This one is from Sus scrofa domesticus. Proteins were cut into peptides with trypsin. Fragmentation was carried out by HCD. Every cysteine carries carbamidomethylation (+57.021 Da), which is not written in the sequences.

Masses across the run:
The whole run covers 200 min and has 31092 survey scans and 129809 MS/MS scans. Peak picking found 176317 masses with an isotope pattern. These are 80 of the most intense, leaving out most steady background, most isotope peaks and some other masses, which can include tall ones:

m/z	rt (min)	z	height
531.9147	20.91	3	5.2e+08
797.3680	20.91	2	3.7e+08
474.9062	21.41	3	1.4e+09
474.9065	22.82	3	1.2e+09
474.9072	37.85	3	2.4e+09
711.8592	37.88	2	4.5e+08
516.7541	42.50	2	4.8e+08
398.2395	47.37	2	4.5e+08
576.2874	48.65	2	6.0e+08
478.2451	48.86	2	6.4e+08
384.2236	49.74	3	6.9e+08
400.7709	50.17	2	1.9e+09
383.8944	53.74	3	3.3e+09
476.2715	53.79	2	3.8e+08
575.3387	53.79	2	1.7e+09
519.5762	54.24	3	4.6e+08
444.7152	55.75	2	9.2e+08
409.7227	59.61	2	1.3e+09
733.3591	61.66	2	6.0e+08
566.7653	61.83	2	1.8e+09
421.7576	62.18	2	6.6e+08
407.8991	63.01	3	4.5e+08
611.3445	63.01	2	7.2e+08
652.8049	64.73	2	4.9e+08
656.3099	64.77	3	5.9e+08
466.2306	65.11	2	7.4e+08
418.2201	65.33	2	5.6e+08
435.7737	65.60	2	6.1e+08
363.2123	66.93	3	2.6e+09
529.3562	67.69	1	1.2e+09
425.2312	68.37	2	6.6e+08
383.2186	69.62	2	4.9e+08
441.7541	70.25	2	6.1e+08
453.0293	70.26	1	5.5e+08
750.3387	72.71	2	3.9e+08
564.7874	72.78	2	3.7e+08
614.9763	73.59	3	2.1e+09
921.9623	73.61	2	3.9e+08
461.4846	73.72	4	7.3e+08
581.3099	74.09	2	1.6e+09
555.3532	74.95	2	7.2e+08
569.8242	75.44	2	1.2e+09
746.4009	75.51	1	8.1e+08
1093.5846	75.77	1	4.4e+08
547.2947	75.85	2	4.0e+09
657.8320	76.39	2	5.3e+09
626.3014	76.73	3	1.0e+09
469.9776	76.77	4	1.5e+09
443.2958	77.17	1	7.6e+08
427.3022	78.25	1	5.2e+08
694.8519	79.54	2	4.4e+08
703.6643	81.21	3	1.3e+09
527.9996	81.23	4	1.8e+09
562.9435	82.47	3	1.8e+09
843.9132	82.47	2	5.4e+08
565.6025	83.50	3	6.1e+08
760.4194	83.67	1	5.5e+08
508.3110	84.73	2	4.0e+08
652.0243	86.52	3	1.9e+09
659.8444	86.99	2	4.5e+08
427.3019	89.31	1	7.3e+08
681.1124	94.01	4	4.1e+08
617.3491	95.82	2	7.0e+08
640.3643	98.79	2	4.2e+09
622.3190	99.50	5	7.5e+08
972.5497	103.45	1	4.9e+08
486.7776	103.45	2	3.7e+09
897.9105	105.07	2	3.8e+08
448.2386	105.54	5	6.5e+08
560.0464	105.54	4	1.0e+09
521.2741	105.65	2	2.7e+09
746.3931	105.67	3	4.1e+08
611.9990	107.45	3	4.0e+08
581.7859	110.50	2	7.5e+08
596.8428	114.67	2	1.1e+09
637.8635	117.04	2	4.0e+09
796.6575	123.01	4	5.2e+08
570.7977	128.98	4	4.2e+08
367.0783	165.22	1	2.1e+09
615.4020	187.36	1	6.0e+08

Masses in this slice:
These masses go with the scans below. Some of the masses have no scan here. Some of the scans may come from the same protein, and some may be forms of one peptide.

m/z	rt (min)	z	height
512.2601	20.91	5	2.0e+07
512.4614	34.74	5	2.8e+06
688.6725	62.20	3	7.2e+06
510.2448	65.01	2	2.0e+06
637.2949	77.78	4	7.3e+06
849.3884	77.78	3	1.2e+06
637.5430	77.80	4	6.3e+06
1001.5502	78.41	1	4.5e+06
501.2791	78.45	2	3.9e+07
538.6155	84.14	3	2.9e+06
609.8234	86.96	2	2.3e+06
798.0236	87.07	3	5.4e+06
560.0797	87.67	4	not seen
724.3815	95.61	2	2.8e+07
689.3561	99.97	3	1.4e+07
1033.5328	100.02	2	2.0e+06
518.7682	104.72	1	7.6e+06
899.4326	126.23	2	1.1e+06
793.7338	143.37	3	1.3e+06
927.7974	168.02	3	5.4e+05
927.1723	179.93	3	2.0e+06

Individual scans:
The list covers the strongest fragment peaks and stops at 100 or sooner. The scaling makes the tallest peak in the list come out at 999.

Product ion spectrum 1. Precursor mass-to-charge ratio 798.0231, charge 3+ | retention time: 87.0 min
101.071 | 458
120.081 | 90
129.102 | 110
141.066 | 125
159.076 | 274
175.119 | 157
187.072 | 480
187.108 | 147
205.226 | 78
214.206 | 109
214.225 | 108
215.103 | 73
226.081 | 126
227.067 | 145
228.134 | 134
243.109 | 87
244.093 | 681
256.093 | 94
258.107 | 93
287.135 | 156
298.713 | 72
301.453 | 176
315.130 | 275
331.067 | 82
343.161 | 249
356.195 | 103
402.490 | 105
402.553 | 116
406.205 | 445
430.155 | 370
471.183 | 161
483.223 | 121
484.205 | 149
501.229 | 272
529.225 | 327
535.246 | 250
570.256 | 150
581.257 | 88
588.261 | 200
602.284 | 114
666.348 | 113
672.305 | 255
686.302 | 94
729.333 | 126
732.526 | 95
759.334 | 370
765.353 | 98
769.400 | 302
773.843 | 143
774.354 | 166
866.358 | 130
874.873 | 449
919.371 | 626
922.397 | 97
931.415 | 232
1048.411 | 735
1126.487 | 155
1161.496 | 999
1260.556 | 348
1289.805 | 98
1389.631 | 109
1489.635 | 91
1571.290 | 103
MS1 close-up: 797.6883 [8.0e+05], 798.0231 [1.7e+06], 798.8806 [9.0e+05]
Fragment annotation: 175.12 y1 +R, 406.21 y4 +GSS, 535.25 y5 +E, 672.31 y6 +H, 759.33 y7 +S, 919.37 y8 +C, 1048.41 y9 +E, 1161.50 y10 +L, 581.26 y10^2+, 1260.56 y11 +V, 773.84 y14^2+ +GTQ, 874.87 y16^2+ +SD, 931.42 y17^2+ +I, 187.07 b2 +GE, 315.13 b3 +Q, 430.16 b4 +D, 529.23 b5 +V, 729.33 b7 +IS, 686.30 y12-NH3^2+, 866.36 y16-NH3^2+, 159.08 a2, 287.14 a3, 501.23 a5, 187.11 internal-DV-CO, 215.10 internal-DV, 228.13 internal-QV, 244.09 internal-QD, 258.11 internal-EQ, 343.16 internal-QDV, 101.07 immonium Q
ID: GEQDVISDGTQVLECSHEGSSR isolated at M+2
How sure: firm
From: ATP-dependent (S)-NAD(P)H-hydrate dehydratase (NAXD, A0A8D1IDM8)

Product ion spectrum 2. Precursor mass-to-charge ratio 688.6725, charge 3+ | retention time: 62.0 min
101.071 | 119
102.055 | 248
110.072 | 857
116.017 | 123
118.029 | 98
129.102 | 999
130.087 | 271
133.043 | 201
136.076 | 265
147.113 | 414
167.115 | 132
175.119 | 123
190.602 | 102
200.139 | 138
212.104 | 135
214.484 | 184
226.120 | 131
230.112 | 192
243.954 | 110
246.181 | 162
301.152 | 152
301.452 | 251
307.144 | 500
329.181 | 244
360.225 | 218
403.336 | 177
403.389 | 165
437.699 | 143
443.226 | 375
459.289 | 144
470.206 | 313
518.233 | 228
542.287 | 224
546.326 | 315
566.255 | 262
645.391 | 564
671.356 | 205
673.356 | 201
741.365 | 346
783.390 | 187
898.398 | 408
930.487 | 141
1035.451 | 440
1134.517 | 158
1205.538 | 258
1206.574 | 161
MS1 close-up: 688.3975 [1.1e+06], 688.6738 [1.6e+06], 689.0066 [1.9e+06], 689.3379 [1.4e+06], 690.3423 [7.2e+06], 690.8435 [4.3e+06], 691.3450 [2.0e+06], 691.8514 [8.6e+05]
Fragment annotation: 147.11 y1 +K, 307.14 y2 +C, 470.21 y3 +Y, 898.40 y7, 1035.45 y8 +H, 518.23 y8^2+, 1134.52 y9 +V, 930.49 b9, 741.37 b14^2+, 129.10 y1-H2O, 130.09 y1-NH3, 226.12 b2-NH3, 102.06 immonium E, 110.07 immonium H, 133.04 immonium C(cam), 136.08 immonium Y
ID: KNLDSTTVAVHGEEIYCK
How sure: good
From: Cysteine and glycine-rich protein 1 (CSRP1, A0A8D0PXJ1)

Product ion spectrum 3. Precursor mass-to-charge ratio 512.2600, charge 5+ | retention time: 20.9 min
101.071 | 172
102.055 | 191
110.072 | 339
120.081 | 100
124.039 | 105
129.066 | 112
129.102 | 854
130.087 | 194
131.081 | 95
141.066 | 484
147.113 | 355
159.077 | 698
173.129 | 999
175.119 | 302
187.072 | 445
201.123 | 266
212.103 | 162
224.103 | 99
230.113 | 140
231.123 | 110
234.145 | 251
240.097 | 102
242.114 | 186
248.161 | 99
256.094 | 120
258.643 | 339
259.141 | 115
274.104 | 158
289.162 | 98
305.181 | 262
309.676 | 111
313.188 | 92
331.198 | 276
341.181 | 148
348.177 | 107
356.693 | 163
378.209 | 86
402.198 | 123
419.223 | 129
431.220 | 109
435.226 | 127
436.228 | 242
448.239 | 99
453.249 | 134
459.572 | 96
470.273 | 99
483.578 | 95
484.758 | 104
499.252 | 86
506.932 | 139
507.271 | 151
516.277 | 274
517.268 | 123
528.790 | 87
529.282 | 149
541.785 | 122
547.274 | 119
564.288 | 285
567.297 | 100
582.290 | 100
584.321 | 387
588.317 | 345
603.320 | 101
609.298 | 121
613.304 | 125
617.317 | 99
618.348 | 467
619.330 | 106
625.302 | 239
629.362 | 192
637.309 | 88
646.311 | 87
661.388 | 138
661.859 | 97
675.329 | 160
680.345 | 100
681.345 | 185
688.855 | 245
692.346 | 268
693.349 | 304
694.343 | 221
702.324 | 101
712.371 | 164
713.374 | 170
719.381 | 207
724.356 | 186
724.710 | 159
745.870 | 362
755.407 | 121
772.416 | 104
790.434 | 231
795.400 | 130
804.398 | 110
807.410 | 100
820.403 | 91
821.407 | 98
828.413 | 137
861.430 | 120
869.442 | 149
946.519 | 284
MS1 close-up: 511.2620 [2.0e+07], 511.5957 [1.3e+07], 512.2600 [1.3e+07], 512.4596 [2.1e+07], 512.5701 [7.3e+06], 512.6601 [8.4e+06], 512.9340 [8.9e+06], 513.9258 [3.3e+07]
Fragment annotation: 147.11 y1 +K, 234.15 y2 +S, 305.18 y3 +A, 419.22 y4 +N, 516.28 y5 +P, 258.64 y5^2+, 688.86 y13^2+, 459.57 y13^3+, 187.07 b2 +GE, 274.10 b3 +S, 681.35 b19^3+, 804.40 b23^3+, 129.10 y1-H2O, 130.09 y1-NH3, 402.20 y4-NH3, 499.25 y5-NH3, 680.35 y13-NH3^2+, 256.09 b3-H2O, 582.29 b11-H2O^2+, 159.08 a2, 448.24 internal-PGHR, 102.06 immonium E, 110.07 immonium H
ID: GESLGIKHEETPGHRPTTNPNASK
How sure: good
From: Cysteine and glycine-rich protein 1 (CSRP1, A0A8D0PXJ1)

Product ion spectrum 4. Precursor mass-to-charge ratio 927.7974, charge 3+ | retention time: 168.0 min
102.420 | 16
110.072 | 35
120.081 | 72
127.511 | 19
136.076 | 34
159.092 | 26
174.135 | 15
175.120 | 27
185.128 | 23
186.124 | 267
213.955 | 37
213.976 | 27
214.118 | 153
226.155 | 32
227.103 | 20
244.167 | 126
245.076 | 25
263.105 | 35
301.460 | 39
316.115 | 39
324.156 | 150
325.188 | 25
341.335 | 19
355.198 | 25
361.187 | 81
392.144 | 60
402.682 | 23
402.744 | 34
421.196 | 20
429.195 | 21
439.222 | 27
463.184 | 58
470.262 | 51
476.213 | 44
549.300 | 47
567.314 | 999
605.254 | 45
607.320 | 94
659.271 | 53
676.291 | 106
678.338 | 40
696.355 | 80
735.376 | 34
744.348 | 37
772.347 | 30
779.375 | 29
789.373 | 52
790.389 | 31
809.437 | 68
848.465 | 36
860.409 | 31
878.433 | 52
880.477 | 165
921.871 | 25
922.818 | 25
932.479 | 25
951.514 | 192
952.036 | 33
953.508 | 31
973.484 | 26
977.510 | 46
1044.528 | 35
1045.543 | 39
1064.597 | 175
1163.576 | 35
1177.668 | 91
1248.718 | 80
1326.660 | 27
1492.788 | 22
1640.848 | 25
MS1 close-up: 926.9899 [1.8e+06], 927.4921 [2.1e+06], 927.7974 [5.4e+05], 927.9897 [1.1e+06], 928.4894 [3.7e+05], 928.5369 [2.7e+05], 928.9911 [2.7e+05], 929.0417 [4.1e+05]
Fragment annotation: 175.12 y1 +R, 227.10 b2 +EP, 324.16 b3 +P, 973.48 b18^2+, 735.38 b13-NH3^2+, 159.09 immonium W
ID: EPPPLWGGPRGWRMSLAGSGVESEAR isolated at M+2
How sure: speculative
Alternatives: MTADGRTAFTRWSVLNLASSCLPAR - speculative
Another sequence also explains some of the peaks.
From: Cysteine and glycine-rich protein 1 (CSRP1, A0A8D0PXJ1), if the peptide is right

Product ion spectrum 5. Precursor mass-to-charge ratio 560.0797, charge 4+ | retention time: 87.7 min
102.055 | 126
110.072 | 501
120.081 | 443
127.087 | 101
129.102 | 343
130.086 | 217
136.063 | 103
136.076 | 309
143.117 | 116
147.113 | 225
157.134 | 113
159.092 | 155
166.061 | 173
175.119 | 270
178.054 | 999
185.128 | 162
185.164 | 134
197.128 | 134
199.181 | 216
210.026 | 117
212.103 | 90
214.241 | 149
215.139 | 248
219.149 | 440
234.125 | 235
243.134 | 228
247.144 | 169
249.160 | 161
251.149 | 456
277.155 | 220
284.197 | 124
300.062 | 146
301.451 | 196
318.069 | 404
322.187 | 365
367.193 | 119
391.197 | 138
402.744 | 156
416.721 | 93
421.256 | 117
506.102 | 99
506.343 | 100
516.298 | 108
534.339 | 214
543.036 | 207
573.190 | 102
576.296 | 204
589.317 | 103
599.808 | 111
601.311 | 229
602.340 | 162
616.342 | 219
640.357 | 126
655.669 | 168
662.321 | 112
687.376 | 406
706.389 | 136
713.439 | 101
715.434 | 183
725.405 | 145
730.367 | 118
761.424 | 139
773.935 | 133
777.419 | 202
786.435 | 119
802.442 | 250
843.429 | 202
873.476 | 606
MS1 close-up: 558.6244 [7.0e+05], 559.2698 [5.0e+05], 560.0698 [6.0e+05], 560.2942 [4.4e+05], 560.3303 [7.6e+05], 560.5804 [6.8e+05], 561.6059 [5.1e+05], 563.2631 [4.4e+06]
Fragment annotation: 147.11 y1 +K, 602.34 y5, 715.43 y6 +L, 640.36 y11^2+, 725.41 y13^2+ +GL, 773.94 y14^2+ +P, 516.30 y14^3+, 802.44 y15^2+ +G, 251.15 b2 +LH, 322.19 b3 +A, 534.34 b5 +LV, 761.42 b15^2+, 129.10 y1-H2O, 130.09 y1-NH3, 506.34 a5, 212.10 internal-GPG, 284.20 internal-ALV, 421.26 internal-HALV, 102.06 immonium E, 110.07 immonium H
ID: LHALVVGPGLGRDHVLLENVK isolated at M+1
How sure: firm
From: ATP-dependent (S)-NAD(P)H-hydrate dehydratase (NAXD, A0A8D1IDM8)

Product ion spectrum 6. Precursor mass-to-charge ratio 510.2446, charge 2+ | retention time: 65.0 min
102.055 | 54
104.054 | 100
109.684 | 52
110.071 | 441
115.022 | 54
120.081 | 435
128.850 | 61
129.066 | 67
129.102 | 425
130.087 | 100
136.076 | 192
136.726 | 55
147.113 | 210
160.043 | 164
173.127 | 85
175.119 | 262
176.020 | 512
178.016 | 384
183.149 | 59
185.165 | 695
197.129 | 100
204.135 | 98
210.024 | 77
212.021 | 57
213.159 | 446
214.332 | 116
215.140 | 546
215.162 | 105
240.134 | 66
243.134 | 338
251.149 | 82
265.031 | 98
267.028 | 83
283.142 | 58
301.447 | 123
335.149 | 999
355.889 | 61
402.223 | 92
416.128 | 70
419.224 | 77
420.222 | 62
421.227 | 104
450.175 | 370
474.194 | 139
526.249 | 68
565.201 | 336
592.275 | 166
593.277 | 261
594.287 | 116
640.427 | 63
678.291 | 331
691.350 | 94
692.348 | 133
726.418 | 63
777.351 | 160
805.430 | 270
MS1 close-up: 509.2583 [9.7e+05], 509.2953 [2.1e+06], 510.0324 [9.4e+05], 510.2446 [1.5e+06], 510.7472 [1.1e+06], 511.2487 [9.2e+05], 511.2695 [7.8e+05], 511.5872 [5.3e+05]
Fragment annotation: 175.12 y1 +R, 335.15 y2 +C, 450.18 y3 +N[+0.9840], 565.20 y4 +D, 678.29 y5 +L, 777.35 y6 +V, 243.13 b2 +EL, 102.06 a1, 215.14 a2
ID: ELVLDN[+0.9840]CR
How sure: firm
From: Acidic leucine-rich nuclear phosphoprotein 32 family member (A0A8D1T3A8)

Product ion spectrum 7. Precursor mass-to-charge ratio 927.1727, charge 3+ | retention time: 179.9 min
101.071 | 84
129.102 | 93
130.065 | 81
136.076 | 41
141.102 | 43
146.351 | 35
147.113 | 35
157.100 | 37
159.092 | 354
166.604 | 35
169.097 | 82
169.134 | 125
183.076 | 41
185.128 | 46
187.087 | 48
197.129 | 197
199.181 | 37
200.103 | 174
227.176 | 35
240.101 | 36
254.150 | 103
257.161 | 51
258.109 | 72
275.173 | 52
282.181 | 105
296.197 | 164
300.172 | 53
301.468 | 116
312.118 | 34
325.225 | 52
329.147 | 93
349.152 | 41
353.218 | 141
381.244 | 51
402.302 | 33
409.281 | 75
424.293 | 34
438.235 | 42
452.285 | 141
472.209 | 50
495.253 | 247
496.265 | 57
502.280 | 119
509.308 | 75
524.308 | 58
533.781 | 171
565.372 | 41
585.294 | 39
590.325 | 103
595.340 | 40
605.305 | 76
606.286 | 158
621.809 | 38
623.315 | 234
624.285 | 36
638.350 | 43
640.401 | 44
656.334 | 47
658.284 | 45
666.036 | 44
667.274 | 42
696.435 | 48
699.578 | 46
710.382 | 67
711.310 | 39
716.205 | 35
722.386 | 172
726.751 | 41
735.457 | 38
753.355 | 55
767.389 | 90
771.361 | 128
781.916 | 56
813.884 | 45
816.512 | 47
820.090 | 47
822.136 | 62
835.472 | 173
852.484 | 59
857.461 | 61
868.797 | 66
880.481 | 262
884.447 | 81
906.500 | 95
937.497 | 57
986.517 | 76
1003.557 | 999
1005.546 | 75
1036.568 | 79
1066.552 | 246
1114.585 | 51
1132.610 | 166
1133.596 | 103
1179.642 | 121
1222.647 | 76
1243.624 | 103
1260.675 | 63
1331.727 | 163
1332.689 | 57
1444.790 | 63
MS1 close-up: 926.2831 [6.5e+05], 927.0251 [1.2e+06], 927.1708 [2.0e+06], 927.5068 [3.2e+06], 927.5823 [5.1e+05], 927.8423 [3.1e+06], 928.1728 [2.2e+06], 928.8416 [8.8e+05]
Fragment annotation: 147.11 y1 +K, 275.17 y2 +Q, 438.24 y3 +Y, 495.25 y4 +G, 623.32 y5 +Q, 722.39 y6 +V, 835.47 y7 +L, 906.50 y8 +A, 1003.56 y9 +P, 502.28 y9^2+, 1132.61 y10 +E, 1260.68 y11 +Q, 1444.79 y13 +IA, 254.15 b3 +GVP, 353.22 b4 +V, 452.29 b5 +V, 565.37 b6 +I, 1036.57 b11, 1222.65 b12 +W, 257.16 y2-H2O, 606.29 y5-NH3, 986.52 y9-NH3, 1114.59 y10-H2O, 1243.62 y11-NH3, 129.10 a2, 325.23 a4, 424.29 a5, 141.10 internal-PA-CO, 169.10 internal-PA, 169.13 internal-VP-CO, 185.13 internal-IA, 197.13 internal-VP, 199.18 internal-LI-CO, 200.10 internal-AQ, 227.18 internal-LI, 258.11 internal-QE, 282.18 internal-PAL, 296.20 internal-VPV, 300.17 internal-LW, 329.15 internal-AQE, 349.15 internal-QGY, 409.28 internal-PVVI, 509.31 internal-PALVQ, 524.31 internal-PVVID, 101.07 immonium Q, 136.08 immonium Y, 159.09 immonium W
ID: GVPVVIDADGLWLIAQEPALVQGYQK
How sure: firm
From: ATP-dependent (S)-NAD(P)H-hydrate dehydratase (NAXD, A0A8D1IDM8)

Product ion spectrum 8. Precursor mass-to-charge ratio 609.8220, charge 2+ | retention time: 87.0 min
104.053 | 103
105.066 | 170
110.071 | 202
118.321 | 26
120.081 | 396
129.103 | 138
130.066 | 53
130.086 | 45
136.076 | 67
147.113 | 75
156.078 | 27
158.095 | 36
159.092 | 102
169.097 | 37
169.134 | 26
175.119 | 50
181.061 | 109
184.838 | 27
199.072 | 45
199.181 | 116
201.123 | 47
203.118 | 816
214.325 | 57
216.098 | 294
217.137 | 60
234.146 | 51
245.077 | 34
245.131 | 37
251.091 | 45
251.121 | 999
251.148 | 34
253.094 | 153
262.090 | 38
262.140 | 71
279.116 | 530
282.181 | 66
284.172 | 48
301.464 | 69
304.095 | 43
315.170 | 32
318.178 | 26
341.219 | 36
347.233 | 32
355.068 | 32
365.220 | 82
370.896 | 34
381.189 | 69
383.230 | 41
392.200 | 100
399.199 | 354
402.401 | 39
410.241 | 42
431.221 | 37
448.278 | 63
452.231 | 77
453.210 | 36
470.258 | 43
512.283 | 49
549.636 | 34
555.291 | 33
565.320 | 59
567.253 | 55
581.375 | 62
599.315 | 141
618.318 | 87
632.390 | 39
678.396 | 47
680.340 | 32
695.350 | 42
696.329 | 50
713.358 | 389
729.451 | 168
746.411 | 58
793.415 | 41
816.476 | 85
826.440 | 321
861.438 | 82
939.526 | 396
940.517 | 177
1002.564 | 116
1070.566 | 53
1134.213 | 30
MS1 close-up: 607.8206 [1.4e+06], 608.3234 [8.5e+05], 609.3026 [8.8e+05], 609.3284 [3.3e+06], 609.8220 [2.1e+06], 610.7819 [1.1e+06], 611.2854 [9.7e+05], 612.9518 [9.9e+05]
Fragment annotation: 147.11 y1 +K, 234.15 y2 +S, 347.23 y3 +I, 448.28 y4 +T, 632.39 y6 +AL, 729.45 y7 +P, 816.48 y8 +S, 1002.56 y9 +W, 129.10 y1-H2O, 130.09 y1-NH3, 199.07 b2-H2O, 159.09 immonium W
ID: SEWSPALTISK
How sure: good
From: UBC core domain-containing protein (A0A8D1QH42)

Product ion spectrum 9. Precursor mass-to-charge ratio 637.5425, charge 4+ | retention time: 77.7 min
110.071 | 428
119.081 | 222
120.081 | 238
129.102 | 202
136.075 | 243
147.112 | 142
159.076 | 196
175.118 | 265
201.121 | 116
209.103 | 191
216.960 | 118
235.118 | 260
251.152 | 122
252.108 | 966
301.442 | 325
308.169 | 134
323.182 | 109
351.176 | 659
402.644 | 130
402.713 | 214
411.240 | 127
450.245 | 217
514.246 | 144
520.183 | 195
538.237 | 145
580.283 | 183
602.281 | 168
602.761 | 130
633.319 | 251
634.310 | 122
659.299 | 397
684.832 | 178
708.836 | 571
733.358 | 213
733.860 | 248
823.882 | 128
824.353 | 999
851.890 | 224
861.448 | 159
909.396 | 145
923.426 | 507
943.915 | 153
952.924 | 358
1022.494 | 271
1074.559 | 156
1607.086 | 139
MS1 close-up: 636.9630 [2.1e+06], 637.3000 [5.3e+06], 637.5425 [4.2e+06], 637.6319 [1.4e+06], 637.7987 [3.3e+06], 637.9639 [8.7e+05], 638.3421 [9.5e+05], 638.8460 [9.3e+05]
Fragment annotation: 175.12 y1 +R, 538.24 y9^2+, 602.76 y10^2+ +E, 659.30 y11^2+ +L, 708.84 y12^2+ +V, 851.89 y15^2+ +GTQ, 909.40 y16^2+ +D, 952.92 y17^2+ +S, 943.92 y17-H2O^2+, 159.08 a2, 110.07 immonium H
ID: GEQDVISDGTQVLECSHEGSSRR isolated at M+1
How sure: good
From: ATP-dependent (S)-NAD(P)H-hydrate dehydratase (NAXD, A0A8D1IDM8)

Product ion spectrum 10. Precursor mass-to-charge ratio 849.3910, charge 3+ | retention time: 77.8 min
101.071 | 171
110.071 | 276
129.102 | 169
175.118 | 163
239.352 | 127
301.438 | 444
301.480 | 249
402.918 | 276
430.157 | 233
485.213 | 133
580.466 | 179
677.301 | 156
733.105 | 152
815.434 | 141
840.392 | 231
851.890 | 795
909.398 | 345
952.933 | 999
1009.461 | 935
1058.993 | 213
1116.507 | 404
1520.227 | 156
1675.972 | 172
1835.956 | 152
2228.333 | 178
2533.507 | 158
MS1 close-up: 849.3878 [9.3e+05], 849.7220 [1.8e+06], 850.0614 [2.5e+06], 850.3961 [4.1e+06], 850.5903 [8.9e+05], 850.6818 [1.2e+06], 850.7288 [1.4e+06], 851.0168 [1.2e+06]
Fragment annotation: 175.12 y1 +R, 851.89 y15^2+, 909.40 y16^2+ +D, 952.93 y17^2+ +S, 1009.46 y18^2+ +I, 1058.99 y19^2+ +V, 1116.51 y20^2+ +D, 430.16 b4, 101.07 immonium Q, 110.07 immonium H
ID: GEQDVISDGTQVLECSHEGSSRR
How sure: good
From: ATP-dependent (S)-NAD(P)H-hydrate dehydratase (NAXD, A0A8D1IDM8)

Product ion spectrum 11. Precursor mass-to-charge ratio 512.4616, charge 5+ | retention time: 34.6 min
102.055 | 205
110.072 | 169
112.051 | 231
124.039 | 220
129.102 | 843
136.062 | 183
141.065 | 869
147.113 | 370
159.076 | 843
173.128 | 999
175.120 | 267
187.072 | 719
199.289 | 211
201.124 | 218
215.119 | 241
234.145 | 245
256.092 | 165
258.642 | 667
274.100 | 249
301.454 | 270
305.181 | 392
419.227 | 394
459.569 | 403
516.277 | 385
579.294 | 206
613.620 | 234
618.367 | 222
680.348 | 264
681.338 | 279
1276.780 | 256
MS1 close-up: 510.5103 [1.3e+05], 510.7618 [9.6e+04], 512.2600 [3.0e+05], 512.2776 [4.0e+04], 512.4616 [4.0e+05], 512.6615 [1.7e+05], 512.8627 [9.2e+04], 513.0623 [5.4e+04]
Fragment annotation: 147.11 y1 +K, 234.15 y2 +S, 305.18 y3 +A, 419.23 y4 +N, 516.28 y5 +P, 258.64 y5^2+, 459.57 y13^3+, 187.07 b2 +GE, 274.10 b3 +S, 681.34 b19^3+, 129.10 y1-H2O, 680.35 y13-NH3^2+, 256.09 b3-H2O, 159.08 a2, 173.13 internal-SL-CO, 201.12 internal-SL, 102.06 immonium E, 110.07 immonium H
ID: GESLGIKHEETPGHRPTTNPNASK isolated at M+1
How sure: good
From: Cysteine and glycine-rich protein 1 (CSRP1, A0A8D0PXJ1)

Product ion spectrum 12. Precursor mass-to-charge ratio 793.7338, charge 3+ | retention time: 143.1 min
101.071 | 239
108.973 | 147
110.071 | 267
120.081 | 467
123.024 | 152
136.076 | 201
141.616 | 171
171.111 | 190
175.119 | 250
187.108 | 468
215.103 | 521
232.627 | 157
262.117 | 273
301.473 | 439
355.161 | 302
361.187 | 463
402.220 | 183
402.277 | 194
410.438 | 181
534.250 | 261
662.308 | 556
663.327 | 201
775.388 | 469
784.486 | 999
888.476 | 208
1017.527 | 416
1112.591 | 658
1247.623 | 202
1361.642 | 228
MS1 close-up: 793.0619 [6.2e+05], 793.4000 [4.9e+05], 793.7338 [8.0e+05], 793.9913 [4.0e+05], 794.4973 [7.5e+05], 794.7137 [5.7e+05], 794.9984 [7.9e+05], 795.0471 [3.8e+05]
Fragment annotation: none made
ID: none found

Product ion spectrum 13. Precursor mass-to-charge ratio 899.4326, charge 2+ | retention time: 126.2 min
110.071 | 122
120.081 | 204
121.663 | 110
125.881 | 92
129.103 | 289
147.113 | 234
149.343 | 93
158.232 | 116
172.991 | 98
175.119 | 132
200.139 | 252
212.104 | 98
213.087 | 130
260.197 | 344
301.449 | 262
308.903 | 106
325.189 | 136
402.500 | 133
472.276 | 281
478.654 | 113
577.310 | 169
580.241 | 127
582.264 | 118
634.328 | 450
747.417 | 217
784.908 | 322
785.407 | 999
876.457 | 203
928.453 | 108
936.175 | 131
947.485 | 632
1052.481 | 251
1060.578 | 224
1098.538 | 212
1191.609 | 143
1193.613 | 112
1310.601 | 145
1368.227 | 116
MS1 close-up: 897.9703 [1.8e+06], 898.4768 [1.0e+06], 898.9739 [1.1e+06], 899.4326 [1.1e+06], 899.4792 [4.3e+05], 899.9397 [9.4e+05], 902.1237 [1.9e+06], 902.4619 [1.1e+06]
Fragment annotation: 175.12 y1 +R, 577.31 y5, 634.33 y6 +G, 747.42 y7 +L, 876.46 y8 +E, 947.49 y9 +A, 1060.58 y10 +I, 1191.61 y11 +M, 120.08 immonium F
ID: STTTTDMIAELGPAFSR
How sure: good
From: ATP-dependent (S)-NAD(P)H-hydrate dehydratase (NAXD, A0A8D1IDM8)

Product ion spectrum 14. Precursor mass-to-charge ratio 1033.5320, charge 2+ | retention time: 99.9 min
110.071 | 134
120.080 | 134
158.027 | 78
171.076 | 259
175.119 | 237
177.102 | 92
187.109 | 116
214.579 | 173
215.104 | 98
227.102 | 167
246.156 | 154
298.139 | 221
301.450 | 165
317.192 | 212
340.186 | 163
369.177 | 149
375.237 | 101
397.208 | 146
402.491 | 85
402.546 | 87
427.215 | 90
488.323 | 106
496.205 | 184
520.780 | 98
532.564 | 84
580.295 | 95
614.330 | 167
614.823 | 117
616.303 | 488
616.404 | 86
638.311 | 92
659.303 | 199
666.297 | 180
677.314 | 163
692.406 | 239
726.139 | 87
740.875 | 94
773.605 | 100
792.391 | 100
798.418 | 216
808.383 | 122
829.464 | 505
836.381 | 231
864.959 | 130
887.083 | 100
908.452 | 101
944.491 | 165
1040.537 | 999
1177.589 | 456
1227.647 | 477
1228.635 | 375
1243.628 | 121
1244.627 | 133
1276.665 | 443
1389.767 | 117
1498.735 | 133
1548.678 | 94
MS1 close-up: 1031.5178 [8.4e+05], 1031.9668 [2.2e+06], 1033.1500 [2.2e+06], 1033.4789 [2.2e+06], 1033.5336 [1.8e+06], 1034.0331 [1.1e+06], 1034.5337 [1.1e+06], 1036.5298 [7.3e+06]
Fragment annotation: 175.12 y1 +R, 246.16 y2 +A, 317.19 y3 +A, 616.30 y6 +SPD, 1040.54 y10, 520.78 y10^2+, 1177.59 y11 +H, 1276.67 y12 +V, 1389.77 y13 +I, 864.96 y16^2+ +PEL, 677.31 b6, 580.30 y11-H2O^2+, 659.30 b6-H2O, 340.19 internal-PEL, 110.07 immonium H
ID: SYSPELIVHPVLDSPDAAR
How sure: firm
From: ATP-dependent (S)-NAD(P)H-hydrate dehydratase (NAXD, A0A8D1IDM8)

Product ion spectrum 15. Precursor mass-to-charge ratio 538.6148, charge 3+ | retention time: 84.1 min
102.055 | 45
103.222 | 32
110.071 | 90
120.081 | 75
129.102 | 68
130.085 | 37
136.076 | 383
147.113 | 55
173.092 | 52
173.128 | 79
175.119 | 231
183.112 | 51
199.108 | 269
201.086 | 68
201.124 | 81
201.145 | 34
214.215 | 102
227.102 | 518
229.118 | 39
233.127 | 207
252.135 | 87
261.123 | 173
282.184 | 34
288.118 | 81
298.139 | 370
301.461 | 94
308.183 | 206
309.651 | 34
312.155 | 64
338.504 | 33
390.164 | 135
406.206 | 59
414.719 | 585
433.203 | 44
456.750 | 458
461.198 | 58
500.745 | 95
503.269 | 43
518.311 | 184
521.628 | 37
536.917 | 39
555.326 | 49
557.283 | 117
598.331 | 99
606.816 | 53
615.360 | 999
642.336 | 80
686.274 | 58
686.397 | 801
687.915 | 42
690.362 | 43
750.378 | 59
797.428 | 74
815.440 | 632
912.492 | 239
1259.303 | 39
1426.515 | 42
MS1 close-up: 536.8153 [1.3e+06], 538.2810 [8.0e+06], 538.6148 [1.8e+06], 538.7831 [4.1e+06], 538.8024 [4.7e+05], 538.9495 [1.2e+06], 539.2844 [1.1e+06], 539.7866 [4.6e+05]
Fragment annotation: 175.12 y1 +R, 503.27 y4 +GRD, 252.14 y4^2+, 309.65 y5^2+ +D, 414.72 y7^2+ +PL, 500.75 y9^2+ +GD, 557.28 y10^2+ +L, 606.82 y11^2+ +V, 642.34 y12^2+ +A, 750.38 y14^2+ +SE, 201.12 b2 +LS, 406.21 y7-NH3^2+, 183.11 b2-H2O, 312.16 b3-H2O, 173.13 a2, 102.06 immonium E
ID: LSEAVLGDPLDGRDR isolated at M+1
How sure: firm
From: ATP-dependent (S)-NAD(P)H-hydrate dehydratase (NAXD, A0A8D1IDM8)

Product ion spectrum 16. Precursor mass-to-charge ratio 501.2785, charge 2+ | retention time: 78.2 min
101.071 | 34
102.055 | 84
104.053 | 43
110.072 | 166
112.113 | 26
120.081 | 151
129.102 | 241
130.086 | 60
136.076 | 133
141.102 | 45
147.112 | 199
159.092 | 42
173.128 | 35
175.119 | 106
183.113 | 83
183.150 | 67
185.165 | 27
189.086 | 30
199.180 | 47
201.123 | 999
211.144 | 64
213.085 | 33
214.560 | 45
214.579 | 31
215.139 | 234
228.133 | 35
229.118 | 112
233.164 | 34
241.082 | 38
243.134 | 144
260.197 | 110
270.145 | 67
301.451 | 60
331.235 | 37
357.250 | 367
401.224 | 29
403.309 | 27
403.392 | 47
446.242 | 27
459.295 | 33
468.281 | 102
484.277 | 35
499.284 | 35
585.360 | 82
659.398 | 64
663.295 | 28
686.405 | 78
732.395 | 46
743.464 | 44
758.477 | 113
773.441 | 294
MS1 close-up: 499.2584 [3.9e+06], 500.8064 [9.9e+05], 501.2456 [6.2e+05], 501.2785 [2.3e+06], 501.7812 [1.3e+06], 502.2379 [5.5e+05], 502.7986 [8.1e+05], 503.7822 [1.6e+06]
Fragment annotation: 147.11 y1 +K, 260.20 y2 +L, 357.25 y3 +P, 585.36 y5 +VE, 686.41 y6 +T, 773.44 y7 +S, 229.12 b2 +DL, 129.10 y1-H2O, 130.09 y1-NH3, 468.28 y4-H2O, 201.12 a2, 183.15 internal-PL-CO, 189.09 internal-ST, 211.14 internal-PL, 102.06 immonium E
ID: DLSTVEPLK
How sure: firm
From: Acidic leucine-rich nuclear phosphoprotein 32 family member (A0A8D1T3A8)

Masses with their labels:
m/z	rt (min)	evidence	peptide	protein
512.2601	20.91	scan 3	GESLGIKHEETPGHRPTTNPNASK	CSRP1
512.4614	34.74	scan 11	GESLGIKHEETPGHRPTTNPNASK isolated at M+1	CSRP1
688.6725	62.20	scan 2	KNLDSTTVAVHGEEIYCK	CSRP1
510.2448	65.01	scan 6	ELVLDN[+0.9840]CR	Acidic leucine-rich nuclear phosphoprotein 32 family member (A0A8D1T3A8)
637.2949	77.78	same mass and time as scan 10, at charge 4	GEQDVISDGTQVLECSHEGSSRR	NAXD
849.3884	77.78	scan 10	GEQDVISDGTQVLECSHEGSSRR	NAXD
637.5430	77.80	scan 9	GEQDVISDGTQVLECSHEGSSRR isolated at M+1	NAXD
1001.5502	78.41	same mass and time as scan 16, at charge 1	DLSTVEPLK	Acidic leucine-rich nuclear phosphoprotein 32 family member (A0A8D1T3A8)
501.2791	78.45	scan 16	DLSTVEPLK	Acidic leucine-rich nuclear phosphoprotein 32 family member (A0A8D1T3A8)
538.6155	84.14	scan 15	LSEAVLGDPLDGRDR isolated at M+1	NAXD
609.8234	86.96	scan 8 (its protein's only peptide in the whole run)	SEWSPALTISK	UBC core domain-containing protein (A0A8D1QH42) (rests on one peptide)
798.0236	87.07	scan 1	GEQDVISDGTQVLECSHEGSSR isolated at M+2	NAXD
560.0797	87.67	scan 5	LHALVVGPGLGRDHVLLENVK isolated at M+1	NAXD
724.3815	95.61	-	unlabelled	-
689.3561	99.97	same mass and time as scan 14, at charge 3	SYSPELIVHPVLDSPDAAR	NAXD
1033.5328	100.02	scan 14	SYSPELIVHPVLDSPDAAR	NAXD
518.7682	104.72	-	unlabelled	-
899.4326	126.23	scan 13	STTTTDMIAELGPAFSR	NAXD
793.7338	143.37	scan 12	unlabelled	-
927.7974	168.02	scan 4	EPPPLWGGPRGWRMSLAGSGVESEAR isolated at M+2 (only a guess)	CSRP1, if the peptide is right
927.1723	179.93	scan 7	GVPVVIDADGLWLIAQEPALVQGYQK	NAXD

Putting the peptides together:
- Scans 1, 5, 7, 9, 10, 13, 14 and 15: 7 peptides of ATP-dependent (S)-NAD(P)H-hydrate dehydratase (NAXD, A0A8D1IDM8). These scans cover residues 118-136, 145-165, 175-200, 213-227, 247-269 and 327-343 of its 347 residues.
- Scans 2, 3 and 11: 2 peptides of Cysteine and glycine-rich protein 1 (CSRP1, A0A8D0PXJ1). These scans cover residues 196-213 and 239-262 of its 347 residues. Scan 4 may belong here too.
- Scans 6 and 16: 2 peptides of Acidic leucine-rich nuclear phosphoprotein 32 family member (A0A8D1T3A8). These scans cover residues 21-28 and 102-110 of its 274 residues.